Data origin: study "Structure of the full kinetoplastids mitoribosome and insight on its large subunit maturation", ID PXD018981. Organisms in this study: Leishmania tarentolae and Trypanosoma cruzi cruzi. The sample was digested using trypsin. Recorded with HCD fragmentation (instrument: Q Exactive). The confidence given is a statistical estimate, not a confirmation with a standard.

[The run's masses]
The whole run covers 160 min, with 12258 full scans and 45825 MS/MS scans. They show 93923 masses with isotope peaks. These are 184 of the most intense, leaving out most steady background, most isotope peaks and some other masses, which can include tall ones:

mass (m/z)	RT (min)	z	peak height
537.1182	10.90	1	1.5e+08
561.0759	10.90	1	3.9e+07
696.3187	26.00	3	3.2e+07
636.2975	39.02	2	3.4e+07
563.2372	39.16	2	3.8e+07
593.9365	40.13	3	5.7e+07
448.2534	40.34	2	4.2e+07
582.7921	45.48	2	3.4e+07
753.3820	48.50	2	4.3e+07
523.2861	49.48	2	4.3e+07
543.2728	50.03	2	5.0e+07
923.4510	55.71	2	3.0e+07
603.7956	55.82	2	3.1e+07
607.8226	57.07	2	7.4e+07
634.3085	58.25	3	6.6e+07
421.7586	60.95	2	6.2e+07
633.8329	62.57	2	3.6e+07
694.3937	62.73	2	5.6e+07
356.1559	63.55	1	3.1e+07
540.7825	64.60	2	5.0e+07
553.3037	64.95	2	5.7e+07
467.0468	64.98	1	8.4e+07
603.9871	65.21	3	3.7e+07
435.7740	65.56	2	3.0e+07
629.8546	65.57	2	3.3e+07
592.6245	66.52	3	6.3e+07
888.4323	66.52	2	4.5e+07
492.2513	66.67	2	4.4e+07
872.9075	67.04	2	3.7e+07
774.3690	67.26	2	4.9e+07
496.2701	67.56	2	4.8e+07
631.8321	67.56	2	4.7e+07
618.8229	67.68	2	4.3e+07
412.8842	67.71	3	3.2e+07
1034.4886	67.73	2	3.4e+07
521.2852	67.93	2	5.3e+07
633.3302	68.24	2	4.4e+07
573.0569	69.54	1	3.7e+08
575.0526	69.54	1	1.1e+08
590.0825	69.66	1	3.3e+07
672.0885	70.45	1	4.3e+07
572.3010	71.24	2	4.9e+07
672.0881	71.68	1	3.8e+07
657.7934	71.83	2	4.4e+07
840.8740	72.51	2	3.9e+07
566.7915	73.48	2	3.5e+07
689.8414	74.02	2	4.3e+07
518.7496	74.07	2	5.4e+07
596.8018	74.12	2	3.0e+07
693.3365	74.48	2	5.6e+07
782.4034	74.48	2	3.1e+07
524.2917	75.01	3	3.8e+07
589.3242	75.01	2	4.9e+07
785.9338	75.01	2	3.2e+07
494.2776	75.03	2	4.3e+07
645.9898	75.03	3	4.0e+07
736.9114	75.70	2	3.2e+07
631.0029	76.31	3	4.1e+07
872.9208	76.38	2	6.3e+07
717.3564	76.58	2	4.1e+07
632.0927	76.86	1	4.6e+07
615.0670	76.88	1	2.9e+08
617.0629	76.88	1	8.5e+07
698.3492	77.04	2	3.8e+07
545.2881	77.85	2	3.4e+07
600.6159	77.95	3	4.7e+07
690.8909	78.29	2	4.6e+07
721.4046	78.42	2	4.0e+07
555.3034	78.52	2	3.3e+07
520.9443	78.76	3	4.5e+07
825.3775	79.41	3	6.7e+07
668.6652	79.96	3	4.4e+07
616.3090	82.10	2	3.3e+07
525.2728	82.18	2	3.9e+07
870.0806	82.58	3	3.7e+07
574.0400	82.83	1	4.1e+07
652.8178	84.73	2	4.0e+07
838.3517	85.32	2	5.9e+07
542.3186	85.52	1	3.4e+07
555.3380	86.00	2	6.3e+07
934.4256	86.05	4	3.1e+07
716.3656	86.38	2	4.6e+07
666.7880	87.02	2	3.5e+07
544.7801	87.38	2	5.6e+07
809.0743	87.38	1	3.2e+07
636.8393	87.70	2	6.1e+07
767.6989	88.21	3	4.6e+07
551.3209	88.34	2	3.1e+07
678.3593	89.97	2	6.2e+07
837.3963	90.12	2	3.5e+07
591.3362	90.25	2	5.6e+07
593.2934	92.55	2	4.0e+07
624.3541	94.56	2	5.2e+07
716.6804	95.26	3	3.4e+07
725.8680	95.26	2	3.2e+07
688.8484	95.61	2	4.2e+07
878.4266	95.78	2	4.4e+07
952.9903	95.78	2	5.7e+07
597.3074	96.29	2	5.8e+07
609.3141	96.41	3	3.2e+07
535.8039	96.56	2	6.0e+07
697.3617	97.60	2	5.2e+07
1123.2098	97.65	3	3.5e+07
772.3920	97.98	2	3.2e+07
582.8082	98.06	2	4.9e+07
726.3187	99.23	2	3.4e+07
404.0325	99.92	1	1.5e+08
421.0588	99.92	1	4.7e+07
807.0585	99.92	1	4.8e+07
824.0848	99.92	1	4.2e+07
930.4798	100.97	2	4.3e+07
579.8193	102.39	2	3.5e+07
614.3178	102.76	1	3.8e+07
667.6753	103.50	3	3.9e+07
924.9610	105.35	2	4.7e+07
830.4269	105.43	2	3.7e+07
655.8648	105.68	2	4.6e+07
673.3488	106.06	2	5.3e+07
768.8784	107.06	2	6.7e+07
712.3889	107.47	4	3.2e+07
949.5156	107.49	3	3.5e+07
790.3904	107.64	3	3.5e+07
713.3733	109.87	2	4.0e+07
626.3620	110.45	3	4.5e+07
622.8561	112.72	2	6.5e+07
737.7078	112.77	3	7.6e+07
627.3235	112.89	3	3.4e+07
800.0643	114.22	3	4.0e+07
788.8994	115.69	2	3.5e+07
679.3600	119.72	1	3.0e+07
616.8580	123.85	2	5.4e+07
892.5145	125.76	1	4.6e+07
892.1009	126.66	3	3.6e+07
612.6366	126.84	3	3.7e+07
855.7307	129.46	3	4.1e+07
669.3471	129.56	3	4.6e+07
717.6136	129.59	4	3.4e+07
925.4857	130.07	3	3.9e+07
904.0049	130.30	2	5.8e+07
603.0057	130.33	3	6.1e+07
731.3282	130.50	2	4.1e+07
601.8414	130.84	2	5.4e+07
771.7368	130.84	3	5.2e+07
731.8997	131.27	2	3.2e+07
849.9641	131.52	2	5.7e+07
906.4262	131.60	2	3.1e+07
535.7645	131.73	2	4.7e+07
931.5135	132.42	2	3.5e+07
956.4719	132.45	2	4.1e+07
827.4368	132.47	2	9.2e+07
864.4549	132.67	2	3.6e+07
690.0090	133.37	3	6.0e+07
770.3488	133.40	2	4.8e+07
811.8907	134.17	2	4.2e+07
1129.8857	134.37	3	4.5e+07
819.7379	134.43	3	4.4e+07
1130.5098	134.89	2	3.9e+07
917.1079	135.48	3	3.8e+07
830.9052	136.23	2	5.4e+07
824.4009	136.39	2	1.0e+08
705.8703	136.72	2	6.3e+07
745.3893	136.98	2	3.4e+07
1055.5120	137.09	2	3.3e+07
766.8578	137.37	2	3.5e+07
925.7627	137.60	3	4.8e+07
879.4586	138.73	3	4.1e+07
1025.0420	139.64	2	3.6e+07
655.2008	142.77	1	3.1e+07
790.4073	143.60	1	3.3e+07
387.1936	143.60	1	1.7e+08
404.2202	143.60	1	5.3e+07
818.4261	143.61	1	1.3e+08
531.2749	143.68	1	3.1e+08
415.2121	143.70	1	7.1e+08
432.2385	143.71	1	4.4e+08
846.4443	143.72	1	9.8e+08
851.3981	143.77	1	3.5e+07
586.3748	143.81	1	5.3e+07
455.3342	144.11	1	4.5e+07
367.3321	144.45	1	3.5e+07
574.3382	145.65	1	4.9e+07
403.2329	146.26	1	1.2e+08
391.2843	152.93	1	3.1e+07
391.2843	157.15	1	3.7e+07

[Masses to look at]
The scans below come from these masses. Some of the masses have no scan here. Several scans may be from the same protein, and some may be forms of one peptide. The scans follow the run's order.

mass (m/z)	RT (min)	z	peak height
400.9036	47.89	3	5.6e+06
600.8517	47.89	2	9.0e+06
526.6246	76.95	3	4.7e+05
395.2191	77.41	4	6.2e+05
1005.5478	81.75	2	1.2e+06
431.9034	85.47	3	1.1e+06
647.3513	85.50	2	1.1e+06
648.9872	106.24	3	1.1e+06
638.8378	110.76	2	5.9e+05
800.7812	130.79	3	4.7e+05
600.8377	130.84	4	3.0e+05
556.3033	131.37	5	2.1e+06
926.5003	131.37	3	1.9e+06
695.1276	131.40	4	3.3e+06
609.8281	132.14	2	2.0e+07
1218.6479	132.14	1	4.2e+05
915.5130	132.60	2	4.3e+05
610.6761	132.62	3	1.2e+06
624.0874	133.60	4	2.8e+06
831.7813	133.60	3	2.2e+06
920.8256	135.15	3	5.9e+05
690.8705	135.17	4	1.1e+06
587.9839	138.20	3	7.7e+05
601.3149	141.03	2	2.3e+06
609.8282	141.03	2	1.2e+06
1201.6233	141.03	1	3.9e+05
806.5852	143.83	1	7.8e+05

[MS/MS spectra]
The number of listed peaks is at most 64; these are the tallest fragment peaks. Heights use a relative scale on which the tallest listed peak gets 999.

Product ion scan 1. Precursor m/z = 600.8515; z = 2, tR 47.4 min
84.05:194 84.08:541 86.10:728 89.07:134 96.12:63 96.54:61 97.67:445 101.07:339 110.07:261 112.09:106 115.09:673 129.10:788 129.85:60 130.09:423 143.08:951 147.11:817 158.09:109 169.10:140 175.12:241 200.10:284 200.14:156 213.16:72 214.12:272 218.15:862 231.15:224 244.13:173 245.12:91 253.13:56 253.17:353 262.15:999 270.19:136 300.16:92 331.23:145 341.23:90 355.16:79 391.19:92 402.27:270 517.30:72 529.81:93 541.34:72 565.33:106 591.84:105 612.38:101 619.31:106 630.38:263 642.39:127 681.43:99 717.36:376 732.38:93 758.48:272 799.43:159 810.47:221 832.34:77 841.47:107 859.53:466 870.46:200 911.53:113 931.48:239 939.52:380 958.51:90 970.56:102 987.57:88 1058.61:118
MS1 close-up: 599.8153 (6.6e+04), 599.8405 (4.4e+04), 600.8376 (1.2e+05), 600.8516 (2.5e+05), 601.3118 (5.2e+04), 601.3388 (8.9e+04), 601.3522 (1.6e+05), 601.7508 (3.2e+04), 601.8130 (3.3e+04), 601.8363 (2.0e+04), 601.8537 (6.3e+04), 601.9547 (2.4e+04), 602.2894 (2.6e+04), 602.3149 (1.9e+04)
Sequence: AAAQTKLDALAK (prob. 99%)
Ion assignments: 143.08: b2, 218.15: y2, 147.11: y1, 129.10: y1-H2O, 86.10: immonium L/I, 115.09: a2, 84.08: immonium K-NH3, 859.53: y8, 130.09: y1-NH3, 101.07: immonium Q, 200.10: int(AQ), 214.12: b3, 758.48: y7, 402.27: y4, 630.38: y6, 870.46: b9, 84.05: immonium Q-NH3, 799.43: b8, 200.14: y2-H2O, 331.23: y3, 1058.61: y10, 565.33: y11^2, 591.84: prec-H2O^2, 970.56: y9-NH3, 612.38: y6-H2O, 529.81: y10^2, 300.16: int(LDA), 987.57: y9, 517.30: y5

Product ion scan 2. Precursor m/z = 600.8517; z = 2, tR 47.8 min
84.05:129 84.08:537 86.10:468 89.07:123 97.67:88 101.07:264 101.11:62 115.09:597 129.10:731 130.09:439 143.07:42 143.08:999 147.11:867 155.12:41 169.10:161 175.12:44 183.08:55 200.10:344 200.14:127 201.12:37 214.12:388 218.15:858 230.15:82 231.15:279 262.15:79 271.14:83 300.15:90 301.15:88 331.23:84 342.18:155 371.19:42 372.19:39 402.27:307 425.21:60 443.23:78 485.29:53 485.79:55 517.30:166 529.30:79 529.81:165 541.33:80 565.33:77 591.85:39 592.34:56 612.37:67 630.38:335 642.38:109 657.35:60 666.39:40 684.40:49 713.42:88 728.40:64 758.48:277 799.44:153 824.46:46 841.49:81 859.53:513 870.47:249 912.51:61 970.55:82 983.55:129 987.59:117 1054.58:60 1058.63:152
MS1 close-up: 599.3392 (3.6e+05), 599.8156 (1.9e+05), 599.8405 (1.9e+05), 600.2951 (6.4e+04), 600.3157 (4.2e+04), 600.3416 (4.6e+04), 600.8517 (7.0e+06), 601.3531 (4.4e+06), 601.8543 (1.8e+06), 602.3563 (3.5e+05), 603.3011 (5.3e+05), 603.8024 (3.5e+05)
The same precursor as scan 1 and at about the same time. Recurring here: that scan's y5, y6, y7, y8, y9, y10, y10^2 and y11^2.
Sequence: AAAQTKLDALAK (prob. 99%)
Ion assignments: 143.08: b2, 147.11: y1, 218.15: y2, 129.10: y1-H2O, 115.09: a2, 84.08: immonium K-NH3, 859.53: y8, 86.10: immonium L/I, 130.09: y1-NH3, 214.12: b3, 200.10: int(AQ), 630.38: y6, 402.27: y4, 758.48: y7, 101.07: immonium Q, 870.47: b9, 517.30: y5, 529.81: y10^2, 342.18: b4, 799.44: b8, 1058.63: y10, 983.55: b10, 84.05: immonium Q-NH3, 200.14: y2-H2O, 987.59: y9, 300.15: int(LDA), 301.15: int(AQT), 331.23: y3, 271.14: int(AAQ), 970.55: y9-NH3, 230.15: int(TK), 443.23: b5, 565.33: y11^2, 612.37: y6-H2O, 101.11: immonium K, 425.21: b5-H2O, 592.34: prec-H2O^2+i, 485.79: y9-NH3^2, 485.29: y9-H2O^2, 371.19: int(DALA), 666.39: b7-H2O, 591.85: prec-H2O^2, 372.19: int(AAQT), 201.12: y2-NH3

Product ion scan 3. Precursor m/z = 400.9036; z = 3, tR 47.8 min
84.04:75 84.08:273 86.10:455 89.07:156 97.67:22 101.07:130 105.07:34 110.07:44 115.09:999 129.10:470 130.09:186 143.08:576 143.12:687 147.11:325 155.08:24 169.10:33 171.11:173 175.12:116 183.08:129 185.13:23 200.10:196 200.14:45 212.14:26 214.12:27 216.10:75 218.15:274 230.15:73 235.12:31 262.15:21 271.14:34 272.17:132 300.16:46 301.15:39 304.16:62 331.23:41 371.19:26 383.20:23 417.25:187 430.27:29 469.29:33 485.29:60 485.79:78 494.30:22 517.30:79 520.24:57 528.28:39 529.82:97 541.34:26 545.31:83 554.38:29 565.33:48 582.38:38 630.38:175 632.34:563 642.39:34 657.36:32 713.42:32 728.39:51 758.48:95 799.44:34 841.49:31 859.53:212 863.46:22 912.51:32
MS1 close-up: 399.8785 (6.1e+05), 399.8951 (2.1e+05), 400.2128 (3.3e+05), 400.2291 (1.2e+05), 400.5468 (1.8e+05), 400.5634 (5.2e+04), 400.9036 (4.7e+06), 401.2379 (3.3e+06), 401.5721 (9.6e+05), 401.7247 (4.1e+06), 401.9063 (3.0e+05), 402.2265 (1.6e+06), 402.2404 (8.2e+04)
Same neutral mass as scan 2, at another charge and at about the same time. Shared peaks include scan 2's y2, y3, y5, y6, y7, y8, y10^2 and y11^2.
Sequence: AAAQTKLDALAK (prob. 99%)
Ion assignments: 115.09: a2, 143.08: b2, 129.10: y1-H2O, 86.10: immonium L/I, 147.11: y1, 218.15: y2, 84.08: immonium K-NH3, 859.53: y8, 200.10: int(AQ), 130.09: y1-NH3, 630.38: y6, 101.07: immonium Q, 529.82: y10^2, 758.48: y7, 517.30: y5, 485.79: y9-NH3^2, 84.04: immonium Q-NH3, 230.15: int(TK), 485.29: y9-H2O^2, 565.33: y11^2, 300.16: int(LDA), 200.14: y2-H2O, 331.23: y3, 301.15: int(AQT), 271.14: int(AAQ), 799.44: b8, 430.27: y8^2, 214.12: b3, 371.19: int(DALA), 212.14: int(TK-H2O), 185.13: int(AL), 494.30: y9^2

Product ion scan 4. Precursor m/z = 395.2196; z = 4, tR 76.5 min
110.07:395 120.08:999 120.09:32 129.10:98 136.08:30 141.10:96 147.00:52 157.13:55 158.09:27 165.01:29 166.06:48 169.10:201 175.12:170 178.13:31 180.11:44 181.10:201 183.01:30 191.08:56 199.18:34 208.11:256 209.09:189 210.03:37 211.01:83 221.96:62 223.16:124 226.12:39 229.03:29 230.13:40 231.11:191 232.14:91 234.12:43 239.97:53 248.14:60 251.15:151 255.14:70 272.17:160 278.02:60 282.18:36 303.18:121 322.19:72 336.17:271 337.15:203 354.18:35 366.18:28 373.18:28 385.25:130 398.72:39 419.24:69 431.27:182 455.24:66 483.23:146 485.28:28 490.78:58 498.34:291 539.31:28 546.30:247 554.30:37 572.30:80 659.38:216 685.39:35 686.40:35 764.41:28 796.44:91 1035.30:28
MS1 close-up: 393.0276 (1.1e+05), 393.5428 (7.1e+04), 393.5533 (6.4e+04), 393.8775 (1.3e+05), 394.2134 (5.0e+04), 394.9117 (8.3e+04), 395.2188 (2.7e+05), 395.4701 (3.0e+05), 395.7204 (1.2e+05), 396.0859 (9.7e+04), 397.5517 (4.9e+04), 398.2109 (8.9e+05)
Sequence: QPQFPAIHIDKAGR (prob. 99%)
Ion assignments: 120.08: immonium F, 110.07: immonium H, 336.17: b3-H2O, 208.11: b2-H2O, 546.30: y5, 659.38: y6, 337.15: b3-NH3, 169.10: int(PA), 209.09: b2-NH3, 431.27: y4, 175.12: y1, 251.15: int(IH), 483.23: b4-H2O, 223.16: int(IH-CO), 303.18: y3, 141.10: int(PA-CO), 232.14: y2, 796.44: y7, 322.19: int(AIH), 419.24: int(PAIH), 490.78: y9^2, 226.12: b2, 398.72: y7^2, 282.18: int(PAI), 354.18: b3, 366.18: int(HID), 764.41: b7-H2O, 539.31: y10^2, 158.09: y1-NH3
Likely interfering peptide: KAVADSILLPR, charge 3, m/z 394.91; its peaks: 272.17: y2, 385.25: y3, 498.34: y4, 572.30: b6, 685.39: b7

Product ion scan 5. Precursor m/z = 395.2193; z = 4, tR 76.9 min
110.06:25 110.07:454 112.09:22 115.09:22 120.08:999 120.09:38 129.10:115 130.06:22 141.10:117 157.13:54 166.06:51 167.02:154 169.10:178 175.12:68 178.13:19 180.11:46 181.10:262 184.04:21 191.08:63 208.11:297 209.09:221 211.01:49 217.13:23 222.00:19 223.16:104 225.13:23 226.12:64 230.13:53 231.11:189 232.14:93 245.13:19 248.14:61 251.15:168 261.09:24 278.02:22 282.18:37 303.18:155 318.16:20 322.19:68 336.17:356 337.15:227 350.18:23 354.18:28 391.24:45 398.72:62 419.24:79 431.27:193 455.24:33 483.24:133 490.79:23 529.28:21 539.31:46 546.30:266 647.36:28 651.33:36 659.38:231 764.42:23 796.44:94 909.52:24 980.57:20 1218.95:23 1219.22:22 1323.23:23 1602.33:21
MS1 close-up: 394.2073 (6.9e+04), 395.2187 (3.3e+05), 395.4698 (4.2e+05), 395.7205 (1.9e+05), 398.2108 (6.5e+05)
Same precursor as scan 4 and at about the same time. Recurring here: scan 4's y3, y4, y5, y6, y7, y7^2, y9^2 and y10^2.
Sequence: QPQFPAIHIDKAGR (prob. 99%)
Ion assignments: 120.08: immonium F, 110.07: immonium H, 336.17: b3-H2O, 208.11: b2-H2O, 546.30: y5, 659.38: y6, 337.15: b3-NH3, 209.09: b2-NH3, 431.27: y4, 169.10: int(PA), 251.15: int(IH), 303.18: y3, 483.24: b4-H2O, 141.10: int(PA-CO), 223.16: int(IH-CO), 796.44: y7, 232.14: y2, 419.24: int(PAIH), 175.12: y1, 322.19: int(AIH), 226.12: b2, 398.72: y7^2, 539.31: y10^2, 282.18: int(PAI), 651.33: b6-H2O, 354.18: b3, 909.52: y8, 217.13: int(FP-CO), 764.42: b7-H2O, 490.79: y9^2, 112.09: immonium R-NH3, 529.28: y5-NH3, 980.57: y9, 245.13: int(FP)

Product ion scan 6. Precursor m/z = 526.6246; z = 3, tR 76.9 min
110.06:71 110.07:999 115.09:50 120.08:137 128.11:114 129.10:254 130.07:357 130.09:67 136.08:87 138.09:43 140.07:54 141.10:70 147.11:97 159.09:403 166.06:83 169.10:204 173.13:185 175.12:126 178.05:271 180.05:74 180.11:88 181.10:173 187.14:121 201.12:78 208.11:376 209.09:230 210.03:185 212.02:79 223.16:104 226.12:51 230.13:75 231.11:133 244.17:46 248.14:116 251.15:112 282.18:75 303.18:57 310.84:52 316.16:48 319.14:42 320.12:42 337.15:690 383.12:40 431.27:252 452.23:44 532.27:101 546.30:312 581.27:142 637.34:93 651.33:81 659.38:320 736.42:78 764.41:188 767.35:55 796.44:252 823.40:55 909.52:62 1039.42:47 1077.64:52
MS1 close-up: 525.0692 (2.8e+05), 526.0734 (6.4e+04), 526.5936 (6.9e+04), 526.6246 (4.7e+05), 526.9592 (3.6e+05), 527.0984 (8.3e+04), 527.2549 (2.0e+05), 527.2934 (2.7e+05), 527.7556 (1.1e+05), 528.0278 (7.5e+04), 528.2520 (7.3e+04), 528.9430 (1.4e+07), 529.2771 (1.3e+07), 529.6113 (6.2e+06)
Same neutral mass as scan 4, at another charge and at about the same time. Shared peaks include scan 4's b2, y1, y3, y4, y5, y6 and y7.
Sequence: QPQFPAIHIDKAGR (prob. 99%)
Ion assignments: 110.07: immonium H, 337.15: b3-NH3, 208.11: b2-H2O, 659.38: y6, 546.30: y5, 431.27: y4, 796.44: y7, 209.09: b2-NH3, 169.10: int(PA), 764.41: b7-H2O, 581.27: b5-NH3, 120.08: immonium F, 175.12: y1, 251.15: int(IH), 223.16: int(IH-CO), 651.33: b6-H2O, 282.18: int(PAI), 141.10: int(PA-CO), 909.52: y8, 303.18: y3, 1077.64: y10, 226.12: b2, 316.16: int(FPA)

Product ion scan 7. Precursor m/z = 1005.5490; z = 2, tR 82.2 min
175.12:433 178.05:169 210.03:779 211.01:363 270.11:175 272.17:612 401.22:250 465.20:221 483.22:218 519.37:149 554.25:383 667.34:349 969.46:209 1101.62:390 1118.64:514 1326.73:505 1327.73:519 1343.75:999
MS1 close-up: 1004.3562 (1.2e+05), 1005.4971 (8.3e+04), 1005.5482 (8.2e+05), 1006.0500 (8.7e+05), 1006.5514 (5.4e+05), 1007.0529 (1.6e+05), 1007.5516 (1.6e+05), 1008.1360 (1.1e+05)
Sequence: GPDAAAALPGAPPPGQTLRPR (prob. 90%)
Ion assignments: 1343.75: y13, 272.17: y2, 1327.73: y13-NH3+i, 1118.64: y10, 1326.73: y13-NH3, 175.12: y1, 1101.62: y10-NH3, 554.25: b7, 667.34: b8, 465.20: b6-H2O, 483.22: b6, 270.11: b3

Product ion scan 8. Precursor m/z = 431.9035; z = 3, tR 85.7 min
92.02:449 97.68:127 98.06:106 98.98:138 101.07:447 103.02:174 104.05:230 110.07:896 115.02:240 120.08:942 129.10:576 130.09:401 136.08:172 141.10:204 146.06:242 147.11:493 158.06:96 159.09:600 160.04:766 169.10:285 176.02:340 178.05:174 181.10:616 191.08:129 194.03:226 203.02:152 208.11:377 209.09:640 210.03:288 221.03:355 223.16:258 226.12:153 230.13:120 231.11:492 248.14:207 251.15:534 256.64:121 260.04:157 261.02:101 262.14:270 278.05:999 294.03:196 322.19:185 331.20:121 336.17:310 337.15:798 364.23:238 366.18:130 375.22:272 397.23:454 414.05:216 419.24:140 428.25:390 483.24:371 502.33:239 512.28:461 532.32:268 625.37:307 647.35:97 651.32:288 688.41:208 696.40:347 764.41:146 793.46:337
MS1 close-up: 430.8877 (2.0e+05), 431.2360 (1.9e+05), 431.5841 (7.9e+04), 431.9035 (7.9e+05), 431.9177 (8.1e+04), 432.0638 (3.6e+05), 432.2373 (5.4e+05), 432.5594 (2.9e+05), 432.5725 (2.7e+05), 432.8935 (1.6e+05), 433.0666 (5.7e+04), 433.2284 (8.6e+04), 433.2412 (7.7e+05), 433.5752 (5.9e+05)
Against scan 5, this peptide measures about 284.16 Da lighter. The peaks in common include scan 5's b2. Shifted by that mass, divided by the ion's charge: that scan's y4 to 147.11 (y1 here), y5 to 262.14 (y2 here), y6 to 375.22 (y3 here), y7 to 512.28 (y4 here), y7^2 to 256.64 (y4^2 here).
Sequence: QPQFPAIHIDK (prob. 99%)
Ion assignments: 120.08: immonium F, 110.07: immonium H, 337.15: b3-NH3, 209.09: b2-NH3, 129.10: y1-H2O, 251.15: int(IH), 147.11: y1, 512.28: y4, 397.23: y7^2, 101.07: a1, 130.09: y1-NH3, 208.11: b2-H2O, 483.24: b4-H2O, 696.40: y6, 793.46: y7, 336.17: b3-H2O, 625.37: y5, 651.32: b6-H2O, 169.10: int(PA), 375.22: y3, 262.14: y2, 532.32: int(PAIHI), 223.16: int(IH-CO), 364.23: int(IHI), 141.10: int(PA-CO), 322.19: int(AIH), 226.12: b2, 764.41: b7-H2O, 419.24: int(PAIH), 366.18: int(HID), 256.64: y4^2, 647.35: prec^2

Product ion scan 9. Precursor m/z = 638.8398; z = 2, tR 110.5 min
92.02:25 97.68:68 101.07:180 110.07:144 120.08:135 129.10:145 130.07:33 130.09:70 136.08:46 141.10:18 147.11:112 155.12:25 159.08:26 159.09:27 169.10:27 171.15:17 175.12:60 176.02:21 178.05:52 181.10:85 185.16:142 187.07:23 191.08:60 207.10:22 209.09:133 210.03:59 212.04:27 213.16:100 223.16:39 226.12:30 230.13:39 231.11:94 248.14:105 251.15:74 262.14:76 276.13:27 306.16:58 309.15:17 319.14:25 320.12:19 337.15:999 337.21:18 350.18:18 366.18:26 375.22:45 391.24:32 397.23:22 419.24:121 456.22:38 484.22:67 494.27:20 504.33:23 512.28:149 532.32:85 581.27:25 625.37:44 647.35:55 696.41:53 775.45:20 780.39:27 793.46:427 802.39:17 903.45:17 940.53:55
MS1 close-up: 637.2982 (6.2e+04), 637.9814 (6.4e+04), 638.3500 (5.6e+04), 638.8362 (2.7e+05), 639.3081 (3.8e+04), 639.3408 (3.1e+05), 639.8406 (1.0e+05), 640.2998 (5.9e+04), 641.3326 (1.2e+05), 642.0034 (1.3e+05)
Against scan 8, the neutral mass is about 17.02 Da lighter. Recurring here: that scan's y1, y2, y3, y4, y5, y6, y7 and y7^2. Shifted by that mass: scan 8's b2 to 209.09.
Sequence: [-17.0265]-QPQFPAIHIDK (prob. 99%)
Ion assignments: 337.15: b3, 793.46: y7, 101.07: immonium Q, 512.28: y4, 129.10: y1-H2O, 110.07: immonium H, 120.08: immonium F, 209.09: b2, 419.24: int(PAIH), 147.11: y1, 248.14: int(QF-CO), 532.32: int(PAIHI), 181.10: a2, 262.14: y2, 251.15: int(IH), 130.09: y1-NH3, 484.22: b4, 191.08: b2-H2O, 647.35: int(PAIHID), 940.53: y8, 696.41: y6, 375.22: y3, 625.37: y5, 223.16: int(IH-CO), 456.22: a4, 226.12: int(PQ), 276.13: int(QF), 169.10: int(PA), 366.18: int(HID), 581.27: b5, 319.14: b3-H2O, 397.23: y7^2, 494.27: y4-H2O, 775.45: y7-H2O, 320.12: b3-NH3, 141.10: int(PA-CO), 309.15: a3

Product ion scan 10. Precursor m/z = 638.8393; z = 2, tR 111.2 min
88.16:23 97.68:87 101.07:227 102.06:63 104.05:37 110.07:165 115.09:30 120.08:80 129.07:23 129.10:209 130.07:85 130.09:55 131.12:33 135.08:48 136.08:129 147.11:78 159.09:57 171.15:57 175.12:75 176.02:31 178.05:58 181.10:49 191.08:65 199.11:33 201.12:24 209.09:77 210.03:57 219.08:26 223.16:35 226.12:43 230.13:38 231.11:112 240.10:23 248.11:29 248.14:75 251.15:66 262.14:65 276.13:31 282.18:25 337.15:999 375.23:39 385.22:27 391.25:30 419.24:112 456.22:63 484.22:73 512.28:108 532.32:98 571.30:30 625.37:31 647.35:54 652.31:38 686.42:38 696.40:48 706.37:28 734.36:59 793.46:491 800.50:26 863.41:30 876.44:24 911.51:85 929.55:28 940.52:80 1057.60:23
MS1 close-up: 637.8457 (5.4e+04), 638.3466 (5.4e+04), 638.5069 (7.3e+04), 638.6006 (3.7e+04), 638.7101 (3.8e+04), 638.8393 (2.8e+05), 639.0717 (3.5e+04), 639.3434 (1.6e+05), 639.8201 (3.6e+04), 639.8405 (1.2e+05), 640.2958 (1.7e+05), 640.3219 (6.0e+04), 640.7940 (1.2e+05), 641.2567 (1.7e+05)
The same precursor as scan 9. Recurring here: that scan's y1, y2, y3, y4, y5, y6, y7 and y8.
Sequence: [-17.0265]-QPQFPAIHIDK (prob. 99%)
Ion assignments: 337.15: b3, 793.46: y7, 101.07: immonium Q, 129.10: y1-H2O, 110.07: immonium H, 419.24: int(PAIH), 512.28: y4, 532.32: int(PAIHI), 940.52: y8, 120.08: immonium F, 147.11: y1, 209.09: b2, 248.14: int(QF-CO), 484.22: b4, 251.15: int(IH), 191.08: b2-H2O, 262.14: y2, 456.22: a4, 130.09: y1-NH3, 647.35: int(PAIHID), 181.10: a2, 696.40: y6, 226.12: int(PQ), 375.23: y3, 652.31: b6, 223.16: int(IH-CO), 276.13: int(QF), 625.37: y5, 282.18: int(PAI)

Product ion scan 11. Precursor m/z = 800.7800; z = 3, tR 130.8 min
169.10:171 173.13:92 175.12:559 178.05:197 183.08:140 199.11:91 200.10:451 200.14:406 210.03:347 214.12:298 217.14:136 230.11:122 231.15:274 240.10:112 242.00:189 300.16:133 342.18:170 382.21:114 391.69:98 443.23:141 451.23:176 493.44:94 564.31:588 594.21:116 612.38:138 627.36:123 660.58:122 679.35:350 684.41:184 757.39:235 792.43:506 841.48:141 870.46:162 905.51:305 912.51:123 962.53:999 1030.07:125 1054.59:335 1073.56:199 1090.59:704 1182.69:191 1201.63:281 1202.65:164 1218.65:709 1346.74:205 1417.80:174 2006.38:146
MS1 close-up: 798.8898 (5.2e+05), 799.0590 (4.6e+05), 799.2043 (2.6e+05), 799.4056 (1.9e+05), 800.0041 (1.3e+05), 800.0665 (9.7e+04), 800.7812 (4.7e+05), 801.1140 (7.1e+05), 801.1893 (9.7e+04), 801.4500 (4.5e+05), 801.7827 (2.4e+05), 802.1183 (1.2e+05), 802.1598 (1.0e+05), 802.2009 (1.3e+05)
Against scan 3, the neutral mass is about 1199.63 Da heavier. Recurring here: scan 3's b3. Shifted by that mass: scan 3's y1 to 1346.74 (y11 here), y2 to 1417.80 (y12 here).
Sequence: AAAQTKLDALAKQQGLLDLFER (prob. 99%)
Ion assignments: 962.53: y8, 1218.65: y10, 1090.59: y9, 564.31: y4, 175.12: y1, 792.43: y6, 200.10: int(AQ), 200.14: int(AK), 679.35: y5, 1054.59: b11, 905.51: y7, 214.12: b3, 1201.63: y10-NH3, 1346.74: y11, 1073.56: y9-NH3, 1182.69: b12, 684.41: b7, 451.23: y3, 1417.80: y12, 342.18: b4, 870.46: b9, 443.23: b5, 300.16: int(LDA), 230.11: int(QT)

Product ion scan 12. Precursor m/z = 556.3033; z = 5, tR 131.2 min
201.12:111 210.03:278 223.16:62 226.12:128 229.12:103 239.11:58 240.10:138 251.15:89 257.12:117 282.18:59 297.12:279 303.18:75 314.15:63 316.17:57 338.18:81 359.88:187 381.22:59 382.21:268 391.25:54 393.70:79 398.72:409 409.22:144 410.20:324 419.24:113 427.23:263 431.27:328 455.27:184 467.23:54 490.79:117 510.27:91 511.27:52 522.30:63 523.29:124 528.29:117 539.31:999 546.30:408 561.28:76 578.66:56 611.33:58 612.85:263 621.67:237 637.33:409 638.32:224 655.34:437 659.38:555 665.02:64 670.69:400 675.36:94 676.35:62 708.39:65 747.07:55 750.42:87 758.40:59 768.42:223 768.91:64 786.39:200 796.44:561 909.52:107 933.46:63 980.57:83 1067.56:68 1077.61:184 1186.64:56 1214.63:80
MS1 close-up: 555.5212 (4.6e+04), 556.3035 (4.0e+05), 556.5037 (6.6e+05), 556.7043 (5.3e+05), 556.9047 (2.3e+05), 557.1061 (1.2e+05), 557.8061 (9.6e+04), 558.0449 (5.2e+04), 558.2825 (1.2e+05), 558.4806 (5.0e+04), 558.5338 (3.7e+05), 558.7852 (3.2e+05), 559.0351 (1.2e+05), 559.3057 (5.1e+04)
Relative to scan 6, this peptide measures about 1199.63 Da heavier. Shared peaks include that scan's y3, y4, y5, y6, y7, y8 and y10.
Sequence: QQGLLDLFERQPQFPAIHIDKAGR (prob. 99%)
Ion assignments: 539.31: y10^2, 796.44: y7, 659.38: y6, 655.34: b6, 637.33: b6-H2O, 398.72: y7^2, 546.30: y5, 670.69: y17^3, 431.27: y4, 410.20: b4-NH3, 297.12: b3-NH3, 427.23: b4, 612.85: y11^2, 621.67: y16^3, 768.42: b7, 359.88: y10^3, 455.27: y8^2, 1077.61: y10, 409.22: b4-H2O, 240.10: b2-NH3, 226.12: int(QP), 523.29: b5-NH3, 257.12: b2, 528.29: y5-H2O, 490.79: y9^2, 419.24: int(PAIH), 201.12: int(LD-CO), 909.52: y8, 229.12: int(LD), 251.15: int(IH), 750.42: b7-H2O, 980.57: y9, 561.28: int(FERQ), 303.18: y3, 708.39: y18^3, 314.15: b3, 522.30: b5-H2O, 223.16: int(IH-CO), 282.18: int(PAI), 239.11: b2-H2O, 316.17: int(FPA), 578.66: y15^3

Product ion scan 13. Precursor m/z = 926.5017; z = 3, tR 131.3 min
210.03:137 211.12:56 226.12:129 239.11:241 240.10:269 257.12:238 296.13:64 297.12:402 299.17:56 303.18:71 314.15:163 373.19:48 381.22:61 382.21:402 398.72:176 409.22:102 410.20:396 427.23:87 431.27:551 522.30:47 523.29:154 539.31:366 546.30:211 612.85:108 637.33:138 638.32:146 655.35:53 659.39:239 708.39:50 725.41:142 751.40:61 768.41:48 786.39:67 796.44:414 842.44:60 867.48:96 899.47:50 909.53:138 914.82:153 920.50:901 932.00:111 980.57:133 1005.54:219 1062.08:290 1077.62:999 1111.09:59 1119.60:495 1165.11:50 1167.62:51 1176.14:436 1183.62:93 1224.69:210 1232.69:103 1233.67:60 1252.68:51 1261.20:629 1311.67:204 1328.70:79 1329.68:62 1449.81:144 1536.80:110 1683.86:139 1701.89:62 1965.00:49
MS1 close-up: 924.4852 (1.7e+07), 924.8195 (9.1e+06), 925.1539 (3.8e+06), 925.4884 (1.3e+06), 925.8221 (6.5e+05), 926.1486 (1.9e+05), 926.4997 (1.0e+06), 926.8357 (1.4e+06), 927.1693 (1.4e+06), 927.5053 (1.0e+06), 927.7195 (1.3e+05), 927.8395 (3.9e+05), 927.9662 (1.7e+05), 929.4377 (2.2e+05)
Same neutral mass as scan 12, in a different charge state and at about the same time. The peaks in common include scan 12's y6, y7, y7^2, y8, y9, y10, y10^2 and y11^2.
Sequence: QQGLLDLFERQPQFPAIHIDKAGR (prob. 99%)
Ion assignments: 1077.62: y10, 920.50: prec-H2O^3, 1261.20: y22^2, 431.27: y4, 1119.60: y19^2, 1176.14: y20^2, 796.44: y7, 297.12: b3-NH3, 410.20: b4-NH3, 539.31: y10^2, 1062.08: y18^2, 240.10: b2-NH3, 239.11: b2-H2O, 659.39: y6, 257.12: b2, 1005.54: y17^2, 546.30: y5, 1224.69: y11, 1311.67: b11-NH3, 398.72: y7^2, 314.15: b3, 523.29: b5-NH3, 638.32: b6-NH3, 1449.81: y13, 725.41: y13^2, 1683.86: b14-NH3, 637.33: b6-H2O, 909.53: y8, 980.57: y9, 226.12: int(QP), 932.00: y16^2, 1536.80: b13-NH3, 612.85: y11^2, 1232.69: y21^2, 409.22: b4-H2O, 867.48: y15^2, 1183.62: b10-NH3, 427.23: b4, 1328.70: b11, 303.18: y3, 296.13: b3-H2O, 751.40: b7-NH3, 1111.09: y19-NH3^2, 299.17: int(QGL), 655.35: b6, 1167.62: y20-NH3^2, 1252.68: y22-NH3^2, 899.47: b15^2, 1165.11: b20-H2O^2, 373.19: int(PQF), 768.41: b13-H2O^2, 522.30: b5-H2O

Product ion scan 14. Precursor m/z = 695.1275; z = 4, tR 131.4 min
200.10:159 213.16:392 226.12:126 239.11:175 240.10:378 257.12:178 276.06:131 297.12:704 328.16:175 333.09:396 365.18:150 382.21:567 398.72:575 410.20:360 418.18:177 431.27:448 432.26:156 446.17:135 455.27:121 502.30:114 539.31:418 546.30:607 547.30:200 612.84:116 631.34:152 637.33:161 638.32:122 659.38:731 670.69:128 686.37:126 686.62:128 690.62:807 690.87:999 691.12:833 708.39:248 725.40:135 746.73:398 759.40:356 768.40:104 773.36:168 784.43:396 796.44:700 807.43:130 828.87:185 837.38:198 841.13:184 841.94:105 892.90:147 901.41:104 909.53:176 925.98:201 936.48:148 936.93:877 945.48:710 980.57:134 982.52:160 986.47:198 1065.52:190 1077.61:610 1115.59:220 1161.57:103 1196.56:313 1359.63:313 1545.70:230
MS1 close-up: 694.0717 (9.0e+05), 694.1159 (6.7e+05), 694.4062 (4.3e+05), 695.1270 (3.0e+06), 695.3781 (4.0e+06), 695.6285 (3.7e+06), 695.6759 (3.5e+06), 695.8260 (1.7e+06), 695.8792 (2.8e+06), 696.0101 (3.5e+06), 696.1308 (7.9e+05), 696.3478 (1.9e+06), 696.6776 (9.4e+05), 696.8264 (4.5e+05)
The same neutral mass as scan 12, at another charge and at about the same time. Recurring here: scan 12's y8, y8^2, y9, y10, y10^2, y11^2, y17^3 and y18^3.
Sequence: QQGLLDLFERQPQFPAIHIDKAGR (prob. 99%)
Ion assignments: 690.87: prec-NH3^4, 691.12: prec-NH3^4+i, 690.62: prec-H2O^4, 659.38: y6, 297.12: b3-NH3, 796.44: y7, 1077.61: y10, 546.30: y5, 398.72: y7^2, 431.27: y4, 539.31: y10^2, 746.73: y19^3, 784.43: y20^3, 240.10: b2-NH3, 410.20: b4-NH3, 708.39: y18^3, 925.98: b16-H2O^2, 841.13: y22^3, 257.12: b2, 909.53: y8, 239.11: b2-H2O, 637.33: b6-H2O, 982.52: b17-H2O^2, 725.40: y13^2, 980.57: y9, 670.69: y17^3, 226.12: int(QP), 455.27: y8^2, 612.84: y11^2, 841.94: b14-H2O^2, 768.40: b13-H2O^2
Likely interfering peptide: IVAQQWYMEELFDREK, charge 3, m/z 695.68; its peaks: 213.16: b2, 432.26: y3, 807.43: y6, 936.48: y7, 1065.52: y8, 1196.56: y9, 1359.63: y10, 1545.70: y11

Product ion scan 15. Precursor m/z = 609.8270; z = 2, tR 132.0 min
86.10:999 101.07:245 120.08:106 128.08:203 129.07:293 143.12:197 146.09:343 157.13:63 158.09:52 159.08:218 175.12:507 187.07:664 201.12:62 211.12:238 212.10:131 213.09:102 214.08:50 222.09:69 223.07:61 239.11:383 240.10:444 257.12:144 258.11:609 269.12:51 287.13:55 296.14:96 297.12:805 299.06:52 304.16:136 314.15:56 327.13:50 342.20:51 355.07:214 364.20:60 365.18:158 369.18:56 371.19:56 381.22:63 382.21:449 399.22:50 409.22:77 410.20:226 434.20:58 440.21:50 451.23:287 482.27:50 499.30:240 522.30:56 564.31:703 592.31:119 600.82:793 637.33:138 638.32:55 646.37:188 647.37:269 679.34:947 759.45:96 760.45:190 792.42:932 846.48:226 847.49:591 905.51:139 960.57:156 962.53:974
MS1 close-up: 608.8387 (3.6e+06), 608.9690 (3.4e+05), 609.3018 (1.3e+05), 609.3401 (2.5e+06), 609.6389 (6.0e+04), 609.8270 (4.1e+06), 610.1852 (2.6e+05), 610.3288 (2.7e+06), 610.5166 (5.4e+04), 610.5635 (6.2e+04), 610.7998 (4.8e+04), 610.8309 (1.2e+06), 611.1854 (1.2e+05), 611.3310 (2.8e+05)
Relative to scan 11, the neutral mass is about 1181.68 Da lighter. Recurring here: that scan's y1, y3, y4, y5, y6, y7 and y8.
Sequence: QQGLLDLFER (prob. 99%)
Ion assignments: 86.10: immonium L/I, 962.53: y8, 679.34: y5, 792.42: y6, 297.12: b3-NH3, 600.82: prec-H2O^2, 564.31: y4, 175.12: y1, 240.10: b2-NH3, 239.11: b2-H2O, 451.23: y3, 101.07: a1, 410.20: b4-NH3, 257.12: b2, 905.51: y7, 637.33: b6-H2O, 304.16: y2, 120.08: immonium F, 296.14: b3-H2O, 409.22: b4-H2O, 434.20: y3-NH3, 314.15: b3, 522.30: b5-H2O, 287.13: y2-NH3, 158.09: y1-NH3, 342.20: int(LLD), 399.22: int(GLLD)

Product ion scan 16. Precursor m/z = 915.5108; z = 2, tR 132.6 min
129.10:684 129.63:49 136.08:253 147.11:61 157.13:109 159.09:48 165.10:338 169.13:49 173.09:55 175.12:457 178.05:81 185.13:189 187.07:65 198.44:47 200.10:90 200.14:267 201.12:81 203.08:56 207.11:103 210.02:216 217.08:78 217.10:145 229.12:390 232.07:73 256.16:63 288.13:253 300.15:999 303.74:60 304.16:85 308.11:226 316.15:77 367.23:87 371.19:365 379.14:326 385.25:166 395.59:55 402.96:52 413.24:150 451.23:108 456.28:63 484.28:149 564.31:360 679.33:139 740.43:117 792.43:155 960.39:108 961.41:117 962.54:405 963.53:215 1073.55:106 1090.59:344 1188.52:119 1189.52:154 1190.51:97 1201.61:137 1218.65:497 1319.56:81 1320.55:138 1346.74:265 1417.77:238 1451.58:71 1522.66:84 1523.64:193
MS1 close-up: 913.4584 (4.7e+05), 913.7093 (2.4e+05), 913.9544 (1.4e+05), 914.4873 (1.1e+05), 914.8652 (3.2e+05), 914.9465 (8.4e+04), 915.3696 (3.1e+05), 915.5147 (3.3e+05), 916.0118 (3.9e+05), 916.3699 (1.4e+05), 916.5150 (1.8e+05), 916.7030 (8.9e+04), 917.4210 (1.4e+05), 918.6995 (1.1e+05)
Against scan 11, this peptide measures about 570.31 Da lighter. Recurring here: that scan's y4, y5, y6, y8, y9, y10, y11 and y12. Moved by the same mass: scan 11's b9 to 300.15 (b3 here), b11 to 484.28 (b5 here).
Sequence: LDALAKQQGLLDLFER (prob. 99%)
Ion assignments: 300.15: b3, 1218.65: y10, 175.12: y1, 962.54: y8, 229.12: b2, 371.19: int(DALA), 564.31: y4, 1090.59: y9, 200.14: int(AK), 1346.74: y11, 1417.77: y12, 185.13: int(AL), 385.25: a4, 792.43: y6, 413.24: b4, 484.28: b5, 679.33: y5, 1201.61: y10-NH3, 740.43: b7, 157.13: int(AL-CO), 451.23: y3, 1073.55: y9-NH3, 304.16: y2, 201.12: a2, 187.07: int(DA), 256.16: int(ALA), 456.28: a5

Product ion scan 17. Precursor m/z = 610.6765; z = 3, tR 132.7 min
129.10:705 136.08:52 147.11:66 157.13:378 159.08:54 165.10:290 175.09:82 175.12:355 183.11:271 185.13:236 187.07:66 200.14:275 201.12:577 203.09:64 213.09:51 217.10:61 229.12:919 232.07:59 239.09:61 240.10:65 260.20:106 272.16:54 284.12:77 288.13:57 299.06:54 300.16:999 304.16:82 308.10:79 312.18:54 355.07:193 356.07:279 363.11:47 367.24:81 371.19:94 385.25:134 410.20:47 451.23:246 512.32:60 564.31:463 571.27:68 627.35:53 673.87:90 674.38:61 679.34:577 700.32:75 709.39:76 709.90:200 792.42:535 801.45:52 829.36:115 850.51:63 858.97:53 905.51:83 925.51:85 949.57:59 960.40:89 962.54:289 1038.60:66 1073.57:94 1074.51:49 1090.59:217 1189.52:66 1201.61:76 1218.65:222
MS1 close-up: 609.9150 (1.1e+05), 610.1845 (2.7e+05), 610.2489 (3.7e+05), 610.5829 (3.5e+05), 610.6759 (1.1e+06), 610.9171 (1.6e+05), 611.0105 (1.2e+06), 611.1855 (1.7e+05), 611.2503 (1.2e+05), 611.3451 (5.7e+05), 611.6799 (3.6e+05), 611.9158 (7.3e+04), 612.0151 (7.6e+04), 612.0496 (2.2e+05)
Same neutral mass as scan 16, at another charge and at about the same time. Recurring here: that scan's y1, y2, y3, y4, y5, y6, y9 and y10.
Sequence: LDALAKQQGLLDLFER (prob. 99%)
Ion assignments: 300.16: b3, 229.12: b2, 679.34: y5, 201.12: a2, 792.42: y6, 564.31: y4, 157.13: int(AL-CO), 175.12: y1, 200.14: int(AK), 451.23: y3, 185.13: int(AL), 1218.65: y10, 1090.59: y9, 1073.57: y9-NH3, 371.19: int(DALA), 673.87: y11^2, 925.51: b9, 905.51: y7, 304.16: y2, 709.39: y12^2, 1201.61: y10-NH3, 1038.60: b10, 187.07: int(DA), 159.08: int(DA-CO), 272.16: a3, 858.97: y15^2, 801.45: y14^2
Likely interfering peptide: FC[+57.0215]AMMDLMEEMQHR, charge 3, m/z 610.25; its peaks: 308.10: b2, 312.18: y2, 571.27: y4, 700.32: y5, 829.36: y6, 960.40: y7

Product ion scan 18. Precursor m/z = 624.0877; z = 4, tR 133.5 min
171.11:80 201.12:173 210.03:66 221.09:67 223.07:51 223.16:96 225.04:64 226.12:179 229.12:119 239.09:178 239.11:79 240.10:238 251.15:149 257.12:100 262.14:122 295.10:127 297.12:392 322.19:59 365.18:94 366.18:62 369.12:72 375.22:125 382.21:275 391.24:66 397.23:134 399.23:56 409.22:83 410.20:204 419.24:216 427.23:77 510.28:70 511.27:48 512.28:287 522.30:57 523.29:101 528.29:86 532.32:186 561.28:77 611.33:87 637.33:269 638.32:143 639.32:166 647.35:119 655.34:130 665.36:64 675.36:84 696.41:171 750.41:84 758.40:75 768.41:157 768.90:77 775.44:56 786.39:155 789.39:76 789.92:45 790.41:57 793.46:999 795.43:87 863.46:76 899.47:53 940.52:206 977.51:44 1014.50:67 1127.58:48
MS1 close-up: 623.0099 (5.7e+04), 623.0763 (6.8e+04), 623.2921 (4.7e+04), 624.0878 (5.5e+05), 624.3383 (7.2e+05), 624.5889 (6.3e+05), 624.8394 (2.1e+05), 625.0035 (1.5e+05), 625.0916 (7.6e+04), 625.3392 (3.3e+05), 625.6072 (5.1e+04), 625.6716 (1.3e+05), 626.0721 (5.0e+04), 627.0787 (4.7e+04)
Compared with scan 12, this peptide measures about 284.16 Da lighter. Recurring here: scan 12's b2, b4 and b6. Moved by the same mass: that scan's y5 to 262.14 (y2 here), y6 to 375.22 (y3 here), y7 to 512.28 (y4 here), y9 to 696.41 (y6 here), y10 to 793.46 (y7 here).
Sequence: QQGLLDLFERQPQFPAIHIDK (prob. 99%)
Ion assignments: 793.46: y7, 297.12: b3-NH3, 512.28: y4, 637.33: b6-H2O, 240.10: b2-NH3, 419.24: int(PAIH), 940.52: y8, 410.20: b4-NH3, 532.32: int(PAIHI), 226.12: int(QP), 201.12: int(LD-CO), 696.41: y6, 251.15: int(IH), 397.23: y7^2, 655.34: b6, 375.22: y3, 262.14: y2, 229.12: int(LD), 647.35: y11^2, 523.29: b5-NH3, 257.12: b2, 223.16: int(IH-CO), 750.41: b7-H2O, 409.22: b4-H2O, 171.11: int(GL), 239.11: b2-H2O, 561.28: int(FERQ), 768.90: b13-NH3^2, 427.23: b4, 863.46: y14^2, 510.28: int(RQPQ), 366.18: int(HID), 322.19: int(AIH), 522.30: b5-H2O, 775.44: y7-H2O, 899.47: b15^2, 789.92: y13^2, 977.51: y16^2

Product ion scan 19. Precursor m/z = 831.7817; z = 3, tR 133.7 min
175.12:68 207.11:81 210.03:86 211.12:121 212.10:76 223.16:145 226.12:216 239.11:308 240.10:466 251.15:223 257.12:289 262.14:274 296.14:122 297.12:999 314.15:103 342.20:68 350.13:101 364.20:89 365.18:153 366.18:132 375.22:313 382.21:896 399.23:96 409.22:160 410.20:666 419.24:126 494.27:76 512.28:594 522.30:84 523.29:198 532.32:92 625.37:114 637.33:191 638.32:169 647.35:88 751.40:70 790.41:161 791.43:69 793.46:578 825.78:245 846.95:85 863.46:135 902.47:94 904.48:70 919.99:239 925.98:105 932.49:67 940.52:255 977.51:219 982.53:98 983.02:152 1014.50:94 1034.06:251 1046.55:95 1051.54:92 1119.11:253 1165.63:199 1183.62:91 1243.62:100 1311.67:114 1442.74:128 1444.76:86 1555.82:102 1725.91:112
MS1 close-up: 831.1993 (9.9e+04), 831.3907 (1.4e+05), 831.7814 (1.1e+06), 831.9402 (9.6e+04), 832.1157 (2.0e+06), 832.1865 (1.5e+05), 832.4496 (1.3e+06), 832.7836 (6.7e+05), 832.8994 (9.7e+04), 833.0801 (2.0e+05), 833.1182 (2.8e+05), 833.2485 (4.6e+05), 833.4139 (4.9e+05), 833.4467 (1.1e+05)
The same neutral mass as scan 18, at another charge and at about the same time. Recurring here: that scan's y2, y3, y4, y7, y8, y11^2, y14^2 and y16^2.
Sequence: QQGLLDLFERQPQFPAIHIDK (prob. 99%)
Ion assignments: 297.12: b3-NH3, 410.20: b4-NH3, 512.28: y4, 793.46: y7, 240.10: b2-NH3, 375.22: y3, 239.11: b2-H2O, 257.12: b2, 262.14: y2, 940.52: y8, 1119.11: y19^2, 1034.06: y17^2, 825.78: prec-H2O^3, 919.99: y15^2, 251.15: int(IH), 977.51: y16^2, 226.12: int(QP), 1165.63: y10, 523.29: b5-NH3, 637.33: b6-H2O, 638.32: b6-NH3, 409.22: b4-H2O, 983.02: b17-NH3^2, 223.16: int(IH-CO), 863.46: y14^2, 366.18: int(HID), 419.24: int(PAIH), 296.14: b3-H2O, 625.37: y5, 1311.67: b11-NH3, 1725.91: y14, 925.98: b16-H2O^2, 314.15: b3, 982.53: b17-H2O^2, 399.23: int(GLLD), 532.32: int(PAIHI), 1183.62: b10-NH3, 647.35: y11^2, 522.30: b5-H2O, 494.27: y4-H2O, 751.40: b7-NH3, 342.20: int(LLD)

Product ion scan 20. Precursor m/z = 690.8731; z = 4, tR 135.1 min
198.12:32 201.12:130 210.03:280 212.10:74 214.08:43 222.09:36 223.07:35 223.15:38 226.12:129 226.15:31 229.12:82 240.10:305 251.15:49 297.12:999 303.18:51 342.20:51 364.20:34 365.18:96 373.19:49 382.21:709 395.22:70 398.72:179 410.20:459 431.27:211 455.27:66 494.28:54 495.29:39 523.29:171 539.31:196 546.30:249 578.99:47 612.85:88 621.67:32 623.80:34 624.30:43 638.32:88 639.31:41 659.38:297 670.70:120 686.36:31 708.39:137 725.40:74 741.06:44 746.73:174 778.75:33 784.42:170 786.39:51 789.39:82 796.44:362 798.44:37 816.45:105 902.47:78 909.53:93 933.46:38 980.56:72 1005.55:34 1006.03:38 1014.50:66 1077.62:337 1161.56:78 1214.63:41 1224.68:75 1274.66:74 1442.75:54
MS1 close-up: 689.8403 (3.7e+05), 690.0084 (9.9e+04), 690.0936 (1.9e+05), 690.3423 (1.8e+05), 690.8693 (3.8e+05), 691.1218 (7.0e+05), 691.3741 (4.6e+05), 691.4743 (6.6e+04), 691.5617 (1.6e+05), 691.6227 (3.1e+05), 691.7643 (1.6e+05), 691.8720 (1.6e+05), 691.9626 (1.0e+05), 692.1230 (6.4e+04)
Compared with scan 12, the neutral mass is about 17.02 Da lighter. Shared peaks include that scan's y8^2, y9, y10, y10^2, y11^2, y16^3, y17^3 and y18^3. Moved by the same mass: scan 12's b4 to 410.20, b6 to 638.32.
Sequence: [-17.0265]-QQGLLDLFERQPQFPAIHIDKAGR (prob. 99%)
Ion assignments: 297.12: b3, 382.21: a4, 410.20: b4, 796.44: y7, 1077.62: y10, 240.10: b2, 659.38: y6, 546.30: y5, 431.27: y4, 539.31: y10^2, 398.72: y7^2, 746.73: y19^3, 523.29: b5, 784.42: y20^3, 708.39: y18^3, 201.12: int(LD-CO), 226.12: int(QP), 670.70: y17^3, 909.53: y8, 638.32: b6, 612.85: y11^2, 229.12: int(LD), 1224.68: y11, 212.10: a2, 725.40: y13^2, 980.56: y9, 455.27: y8^2, 342.20: int(LLD), 303.18: y3, 251.15: int(IH), 373.19: int(PQF), 495.29: a5, 223.15: int(IH-CO), 222.09: b2-H2O, 223.07: b2-NH3, 621.67: y16^3, 198.12: int(QP-CO)

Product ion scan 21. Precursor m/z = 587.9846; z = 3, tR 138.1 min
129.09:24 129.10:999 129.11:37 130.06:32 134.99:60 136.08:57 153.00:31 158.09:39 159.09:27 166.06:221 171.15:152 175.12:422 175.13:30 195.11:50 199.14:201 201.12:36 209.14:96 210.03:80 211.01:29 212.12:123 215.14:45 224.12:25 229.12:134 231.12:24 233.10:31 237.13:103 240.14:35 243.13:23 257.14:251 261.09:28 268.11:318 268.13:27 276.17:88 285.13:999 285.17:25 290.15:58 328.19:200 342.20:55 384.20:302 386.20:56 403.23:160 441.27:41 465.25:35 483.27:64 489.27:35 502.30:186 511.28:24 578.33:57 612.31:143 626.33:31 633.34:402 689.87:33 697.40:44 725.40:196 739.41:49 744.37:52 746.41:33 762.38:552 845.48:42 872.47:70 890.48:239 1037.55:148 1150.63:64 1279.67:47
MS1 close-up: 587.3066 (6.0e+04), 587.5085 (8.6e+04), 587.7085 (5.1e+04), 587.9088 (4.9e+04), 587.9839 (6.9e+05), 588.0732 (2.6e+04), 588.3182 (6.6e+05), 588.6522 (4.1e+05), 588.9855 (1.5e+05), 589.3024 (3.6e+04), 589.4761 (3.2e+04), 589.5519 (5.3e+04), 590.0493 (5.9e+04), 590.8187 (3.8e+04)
Sequence: FHVVELFKEMVLDR (prob. 99%)
Ion assignments: 285.13: b2, 762.38: y6, 175.12: y1, 633.34: y5, 384.20: b3, 257.14: a2, 890.48: y7, 199.14: int(VV), 328.19: int(VVE), 725.40: b6, 502.30: y4, 403.23: y3, 171.15: int(VV-CO), 1037.55: y8, 612.31: b5, 229.12: int(VE), 237.13: int(HV), 209.14: int(HV-CO), 276.17: int(FK), 872.47: b7, 483.27: b4, 1150.63: y9, 290.15: y2, 386.20: y3-NH3, 342.20: int(VEL), 744.37: y6-H2O, 739.41: y12^2, 1279.67: y10, 215.14: int(EL-CO), 697.40: a6, 441.27: int(VVEL), 158.09: y1-NH3, 129.11: immonium R, 201.12: int(VE-CO), 465.25: int(HVVE), 489.27: int(VELF), 689.87: y11^2, 233.10: int(EM-CO), 261.09: int(EM), 231.12: int(MV), 243.13: int(EL)

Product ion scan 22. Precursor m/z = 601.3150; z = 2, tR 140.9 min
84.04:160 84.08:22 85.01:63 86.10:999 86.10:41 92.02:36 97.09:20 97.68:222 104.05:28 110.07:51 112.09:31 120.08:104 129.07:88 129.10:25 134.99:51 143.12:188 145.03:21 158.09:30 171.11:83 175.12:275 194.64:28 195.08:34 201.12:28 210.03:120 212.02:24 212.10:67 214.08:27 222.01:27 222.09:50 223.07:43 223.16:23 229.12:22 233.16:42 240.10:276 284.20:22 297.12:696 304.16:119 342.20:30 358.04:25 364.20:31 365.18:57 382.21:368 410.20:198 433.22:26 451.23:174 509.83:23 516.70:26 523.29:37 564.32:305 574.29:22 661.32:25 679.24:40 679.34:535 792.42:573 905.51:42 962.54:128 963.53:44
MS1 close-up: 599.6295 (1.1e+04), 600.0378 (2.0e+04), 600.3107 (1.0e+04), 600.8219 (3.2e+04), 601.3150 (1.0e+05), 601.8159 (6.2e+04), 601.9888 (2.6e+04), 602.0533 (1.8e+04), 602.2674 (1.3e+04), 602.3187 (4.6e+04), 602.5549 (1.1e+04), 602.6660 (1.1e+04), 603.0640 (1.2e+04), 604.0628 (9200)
Relative to scan 15, the neutral mass is about 17.02 Da lighter. The peaks in common include scan 15's y1, y2, y3, y4, y5, y6, y7 and y8. Moved by the same mass: that scan's b2 to 240.10, b3 to 297.12.
Sequence: [-17.0265]-QQGLLDLFER (prob. 99%)
Ion assignments: 86.10: immonium L/I, 297.12: b3, 792.42: y6, 679.34: y5, 382.21: a4, 564.32: y4, 240.10: b2, 175.12: y1, 410.20: b4, 143.12: int(GL-CO), 451.23: y3, 84.04: a1, 962.54: y8, 304.16: y2, 120.08: immonium F, 171.11: int(GL), 212.10: a2, 222.09: b2-H2O, 223.07: b2-NH3, 905.51: y7, 523.29: b5, 112.09: immonium R-NH3, 158.09: y1-NH3, 342.20: int(LLD), 201.12: int(LD-CO), 433.22: y3-H2O, 661.32: y5-H2O, 229.12: int(LD), 284.20: int(GLL)

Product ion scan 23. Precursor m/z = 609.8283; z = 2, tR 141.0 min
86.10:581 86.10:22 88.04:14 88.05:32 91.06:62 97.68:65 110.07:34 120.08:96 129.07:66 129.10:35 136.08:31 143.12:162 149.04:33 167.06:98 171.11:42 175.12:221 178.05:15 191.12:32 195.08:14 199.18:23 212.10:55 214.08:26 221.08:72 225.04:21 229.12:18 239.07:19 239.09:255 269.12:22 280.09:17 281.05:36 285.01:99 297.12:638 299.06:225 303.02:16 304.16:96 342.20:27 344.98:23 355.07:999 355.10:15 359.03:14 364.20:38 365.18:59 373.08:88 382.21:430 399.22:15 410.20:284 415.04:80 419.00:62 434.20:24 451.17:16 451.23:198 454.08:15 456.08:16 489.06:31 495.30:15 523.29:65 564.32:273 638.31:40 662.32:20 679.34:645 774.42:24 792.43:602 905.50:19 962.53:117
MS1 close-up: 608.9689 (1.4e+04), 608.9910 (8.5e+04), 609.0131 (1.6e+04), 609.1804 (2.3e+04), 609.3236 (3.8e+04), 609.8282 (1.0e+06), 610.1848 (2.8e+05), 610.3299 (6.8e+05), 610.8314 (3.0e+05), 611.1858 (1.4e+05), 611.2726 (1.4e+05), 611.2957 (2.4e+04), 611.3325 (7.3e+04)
The same precursor as scan 15, but 9 min later. The peaks in common include scan 15's y1, y2, y3, y4, y5, y6, y7 and y8.
Sequence: QQGLLDLFER (prob. 99%)
Ion assignments: 679.34: y5, 297.12: b3-NH3, 792.43: y6, 86.10: immonium L/I, 410.20: b4-NH3, 564.32: y4, 175.12: y1, 451.23: y3, 143.12: int(GL-CO), 962.53: y8, 304.16: y2, 120.08: immonium F, 523.29: b5-NH3, 171.11: int(GL), 638.31: b6-NH3, 342.20: int(LLD), 774.42: y6-H2O, 434.20: y3-NH3, 662.32: y5-NH3, 905.50: y7, 229.12: int(LD), 399.22: int(GLLD)

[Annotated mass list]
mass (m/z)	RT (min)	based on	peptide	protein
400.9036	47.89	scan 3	AAAQTKLDALAK	Mitochondrial RNA binding complex 1 subunit (A0A640KWS6)
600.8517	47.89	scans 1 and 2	AAAQTKLDALAK	Mitochondrial RNA binding complex 1 subunit (A0A640KWS6)
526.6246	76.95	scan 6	QPQFPAIHIDKAGR	Mitochondrial RNA binding complex 1 subunit (A0A640KWS6)
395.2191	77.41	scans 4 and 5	QPQFPAIHIDKAGR	Mitochondrial RNA binding complex 1 subunit (A0A640KWS6)
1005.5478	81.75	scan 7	GPDAAAALPGAPPPGQTLRPR	Mitochondrial RNA binding complex 1 subunit (A0A640KWS6)
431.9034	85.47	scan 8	QPQFPAIHIDK	Mitochondrial RNA binding complex 1 subunit (A0A640KWS6)
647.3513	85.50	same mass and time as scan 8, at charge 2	QPQFPAIHIDK	Mitochondrial RNA binding complex 1 subunit (A0A640KWS6)
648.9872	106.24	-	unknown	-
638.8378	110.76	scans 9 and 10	[-17.0265]-QPQFPAIHIDK	Mitochondrial RNA binding complex 1 subunit (A0A640KWS6)
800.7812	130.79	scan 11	AAAQTKLDALAKQQGLLDLFER	Mitochondrial RNA binding complex 1 subunit (A0A640KWS6)
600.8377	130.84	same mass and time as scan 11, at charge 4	AAAQTKLDALAKQQGLLDLFER	Mitochondrial RNA binding complex 1 subunit (A0A640KWS6)
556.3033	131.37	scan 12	QQGLLDLFERQPQFPAIHIDKAGR	Mitochondrial RNA binding complex 1 subunit (A0A640KWS6)
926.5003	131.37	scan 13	QQGLLDLFERQPQFPAIHIDKAGR	Mitochondrial RNA binding complex 1 subunit (A0A640KWS6)
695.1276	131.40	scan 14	QQGLLDLFERQPQFPAIHIDKAGR	Mitochondrial RNA binding complex 1 subunit (A0A640KWS6)
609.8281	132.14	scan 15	QQGLLDLFER	Mitochondrial RNA binding complex 1 subunit (A0A640KWS6)
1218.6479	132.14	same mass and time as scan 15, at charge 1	QQGLLDLFER	Mitochondrial RNA binding complex 1 subunit (A0A640KWS6)
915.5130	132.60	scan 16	LDALAKQQGLLDLFER	Mitochondrial RNA binding complex 1 subunit (A0A640KWS6)
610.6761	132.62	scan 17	LDALAKQQGLLDLFER	Mitochondrial RNA binding complex 1 subunit (A0A640KWS6)
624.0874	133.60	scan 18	QQGLLDLFERQPQFPAIHIDK	Mitochondrial RNA binding complex 1 subunit (A0A640KWS6)
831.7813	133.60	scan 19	QQGLLDLFERQPQFPAIHIDK	Mitochondrial RNA binding complex 1 subunit (A0A640KWS6)
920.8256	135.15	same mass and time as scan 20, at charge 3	[-17.0265]-QQGLLDLFERQPQFPAIHIDKAGR	Mitochondrial RNA binding complex 1 subunit (A0A640KWS6)
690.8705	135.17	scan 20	[-17.0265]-QQGLLDLFERQPQFPAIHIDKAGR	Mitochondrial RNA binding complex 1 subunit (A0A640KWS6)
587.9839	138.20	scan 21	FHVVELFKEMVLDR	Mitochondrial RNA binding complex 1 subunit (A0A640KWS6)
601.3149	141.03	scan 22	[-17.0265]-QQGLLDLFER	Mitochondrial RNA binding complex 1 subunit (A0A640KWS6)
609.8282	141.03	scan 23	QQGLLDLFER	Mitochondrial RNA binding complex 1 subunit (A0A640KWS6)
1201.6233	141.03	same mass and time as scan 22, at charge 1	[-17.0265]-QQGLLDLFER	Mitochondrial RNA binding complex 1 subunit (A0A640KWS6)
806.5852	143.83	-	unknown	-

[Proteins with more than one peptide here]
- Scans 1, 2, 3, 4, 5, 6, 7, 8, 9, 10, 11, 12, 13, 14, 15, 16, 17, 18, 19, 20, 21, 22 and 23: 10 peptides of Mitochondrial RNA binding complex 1 subunit (LtaPh_3327400, A0A640KWS6). These scans cover residues 220-240 and 253-302 of its 845 residues.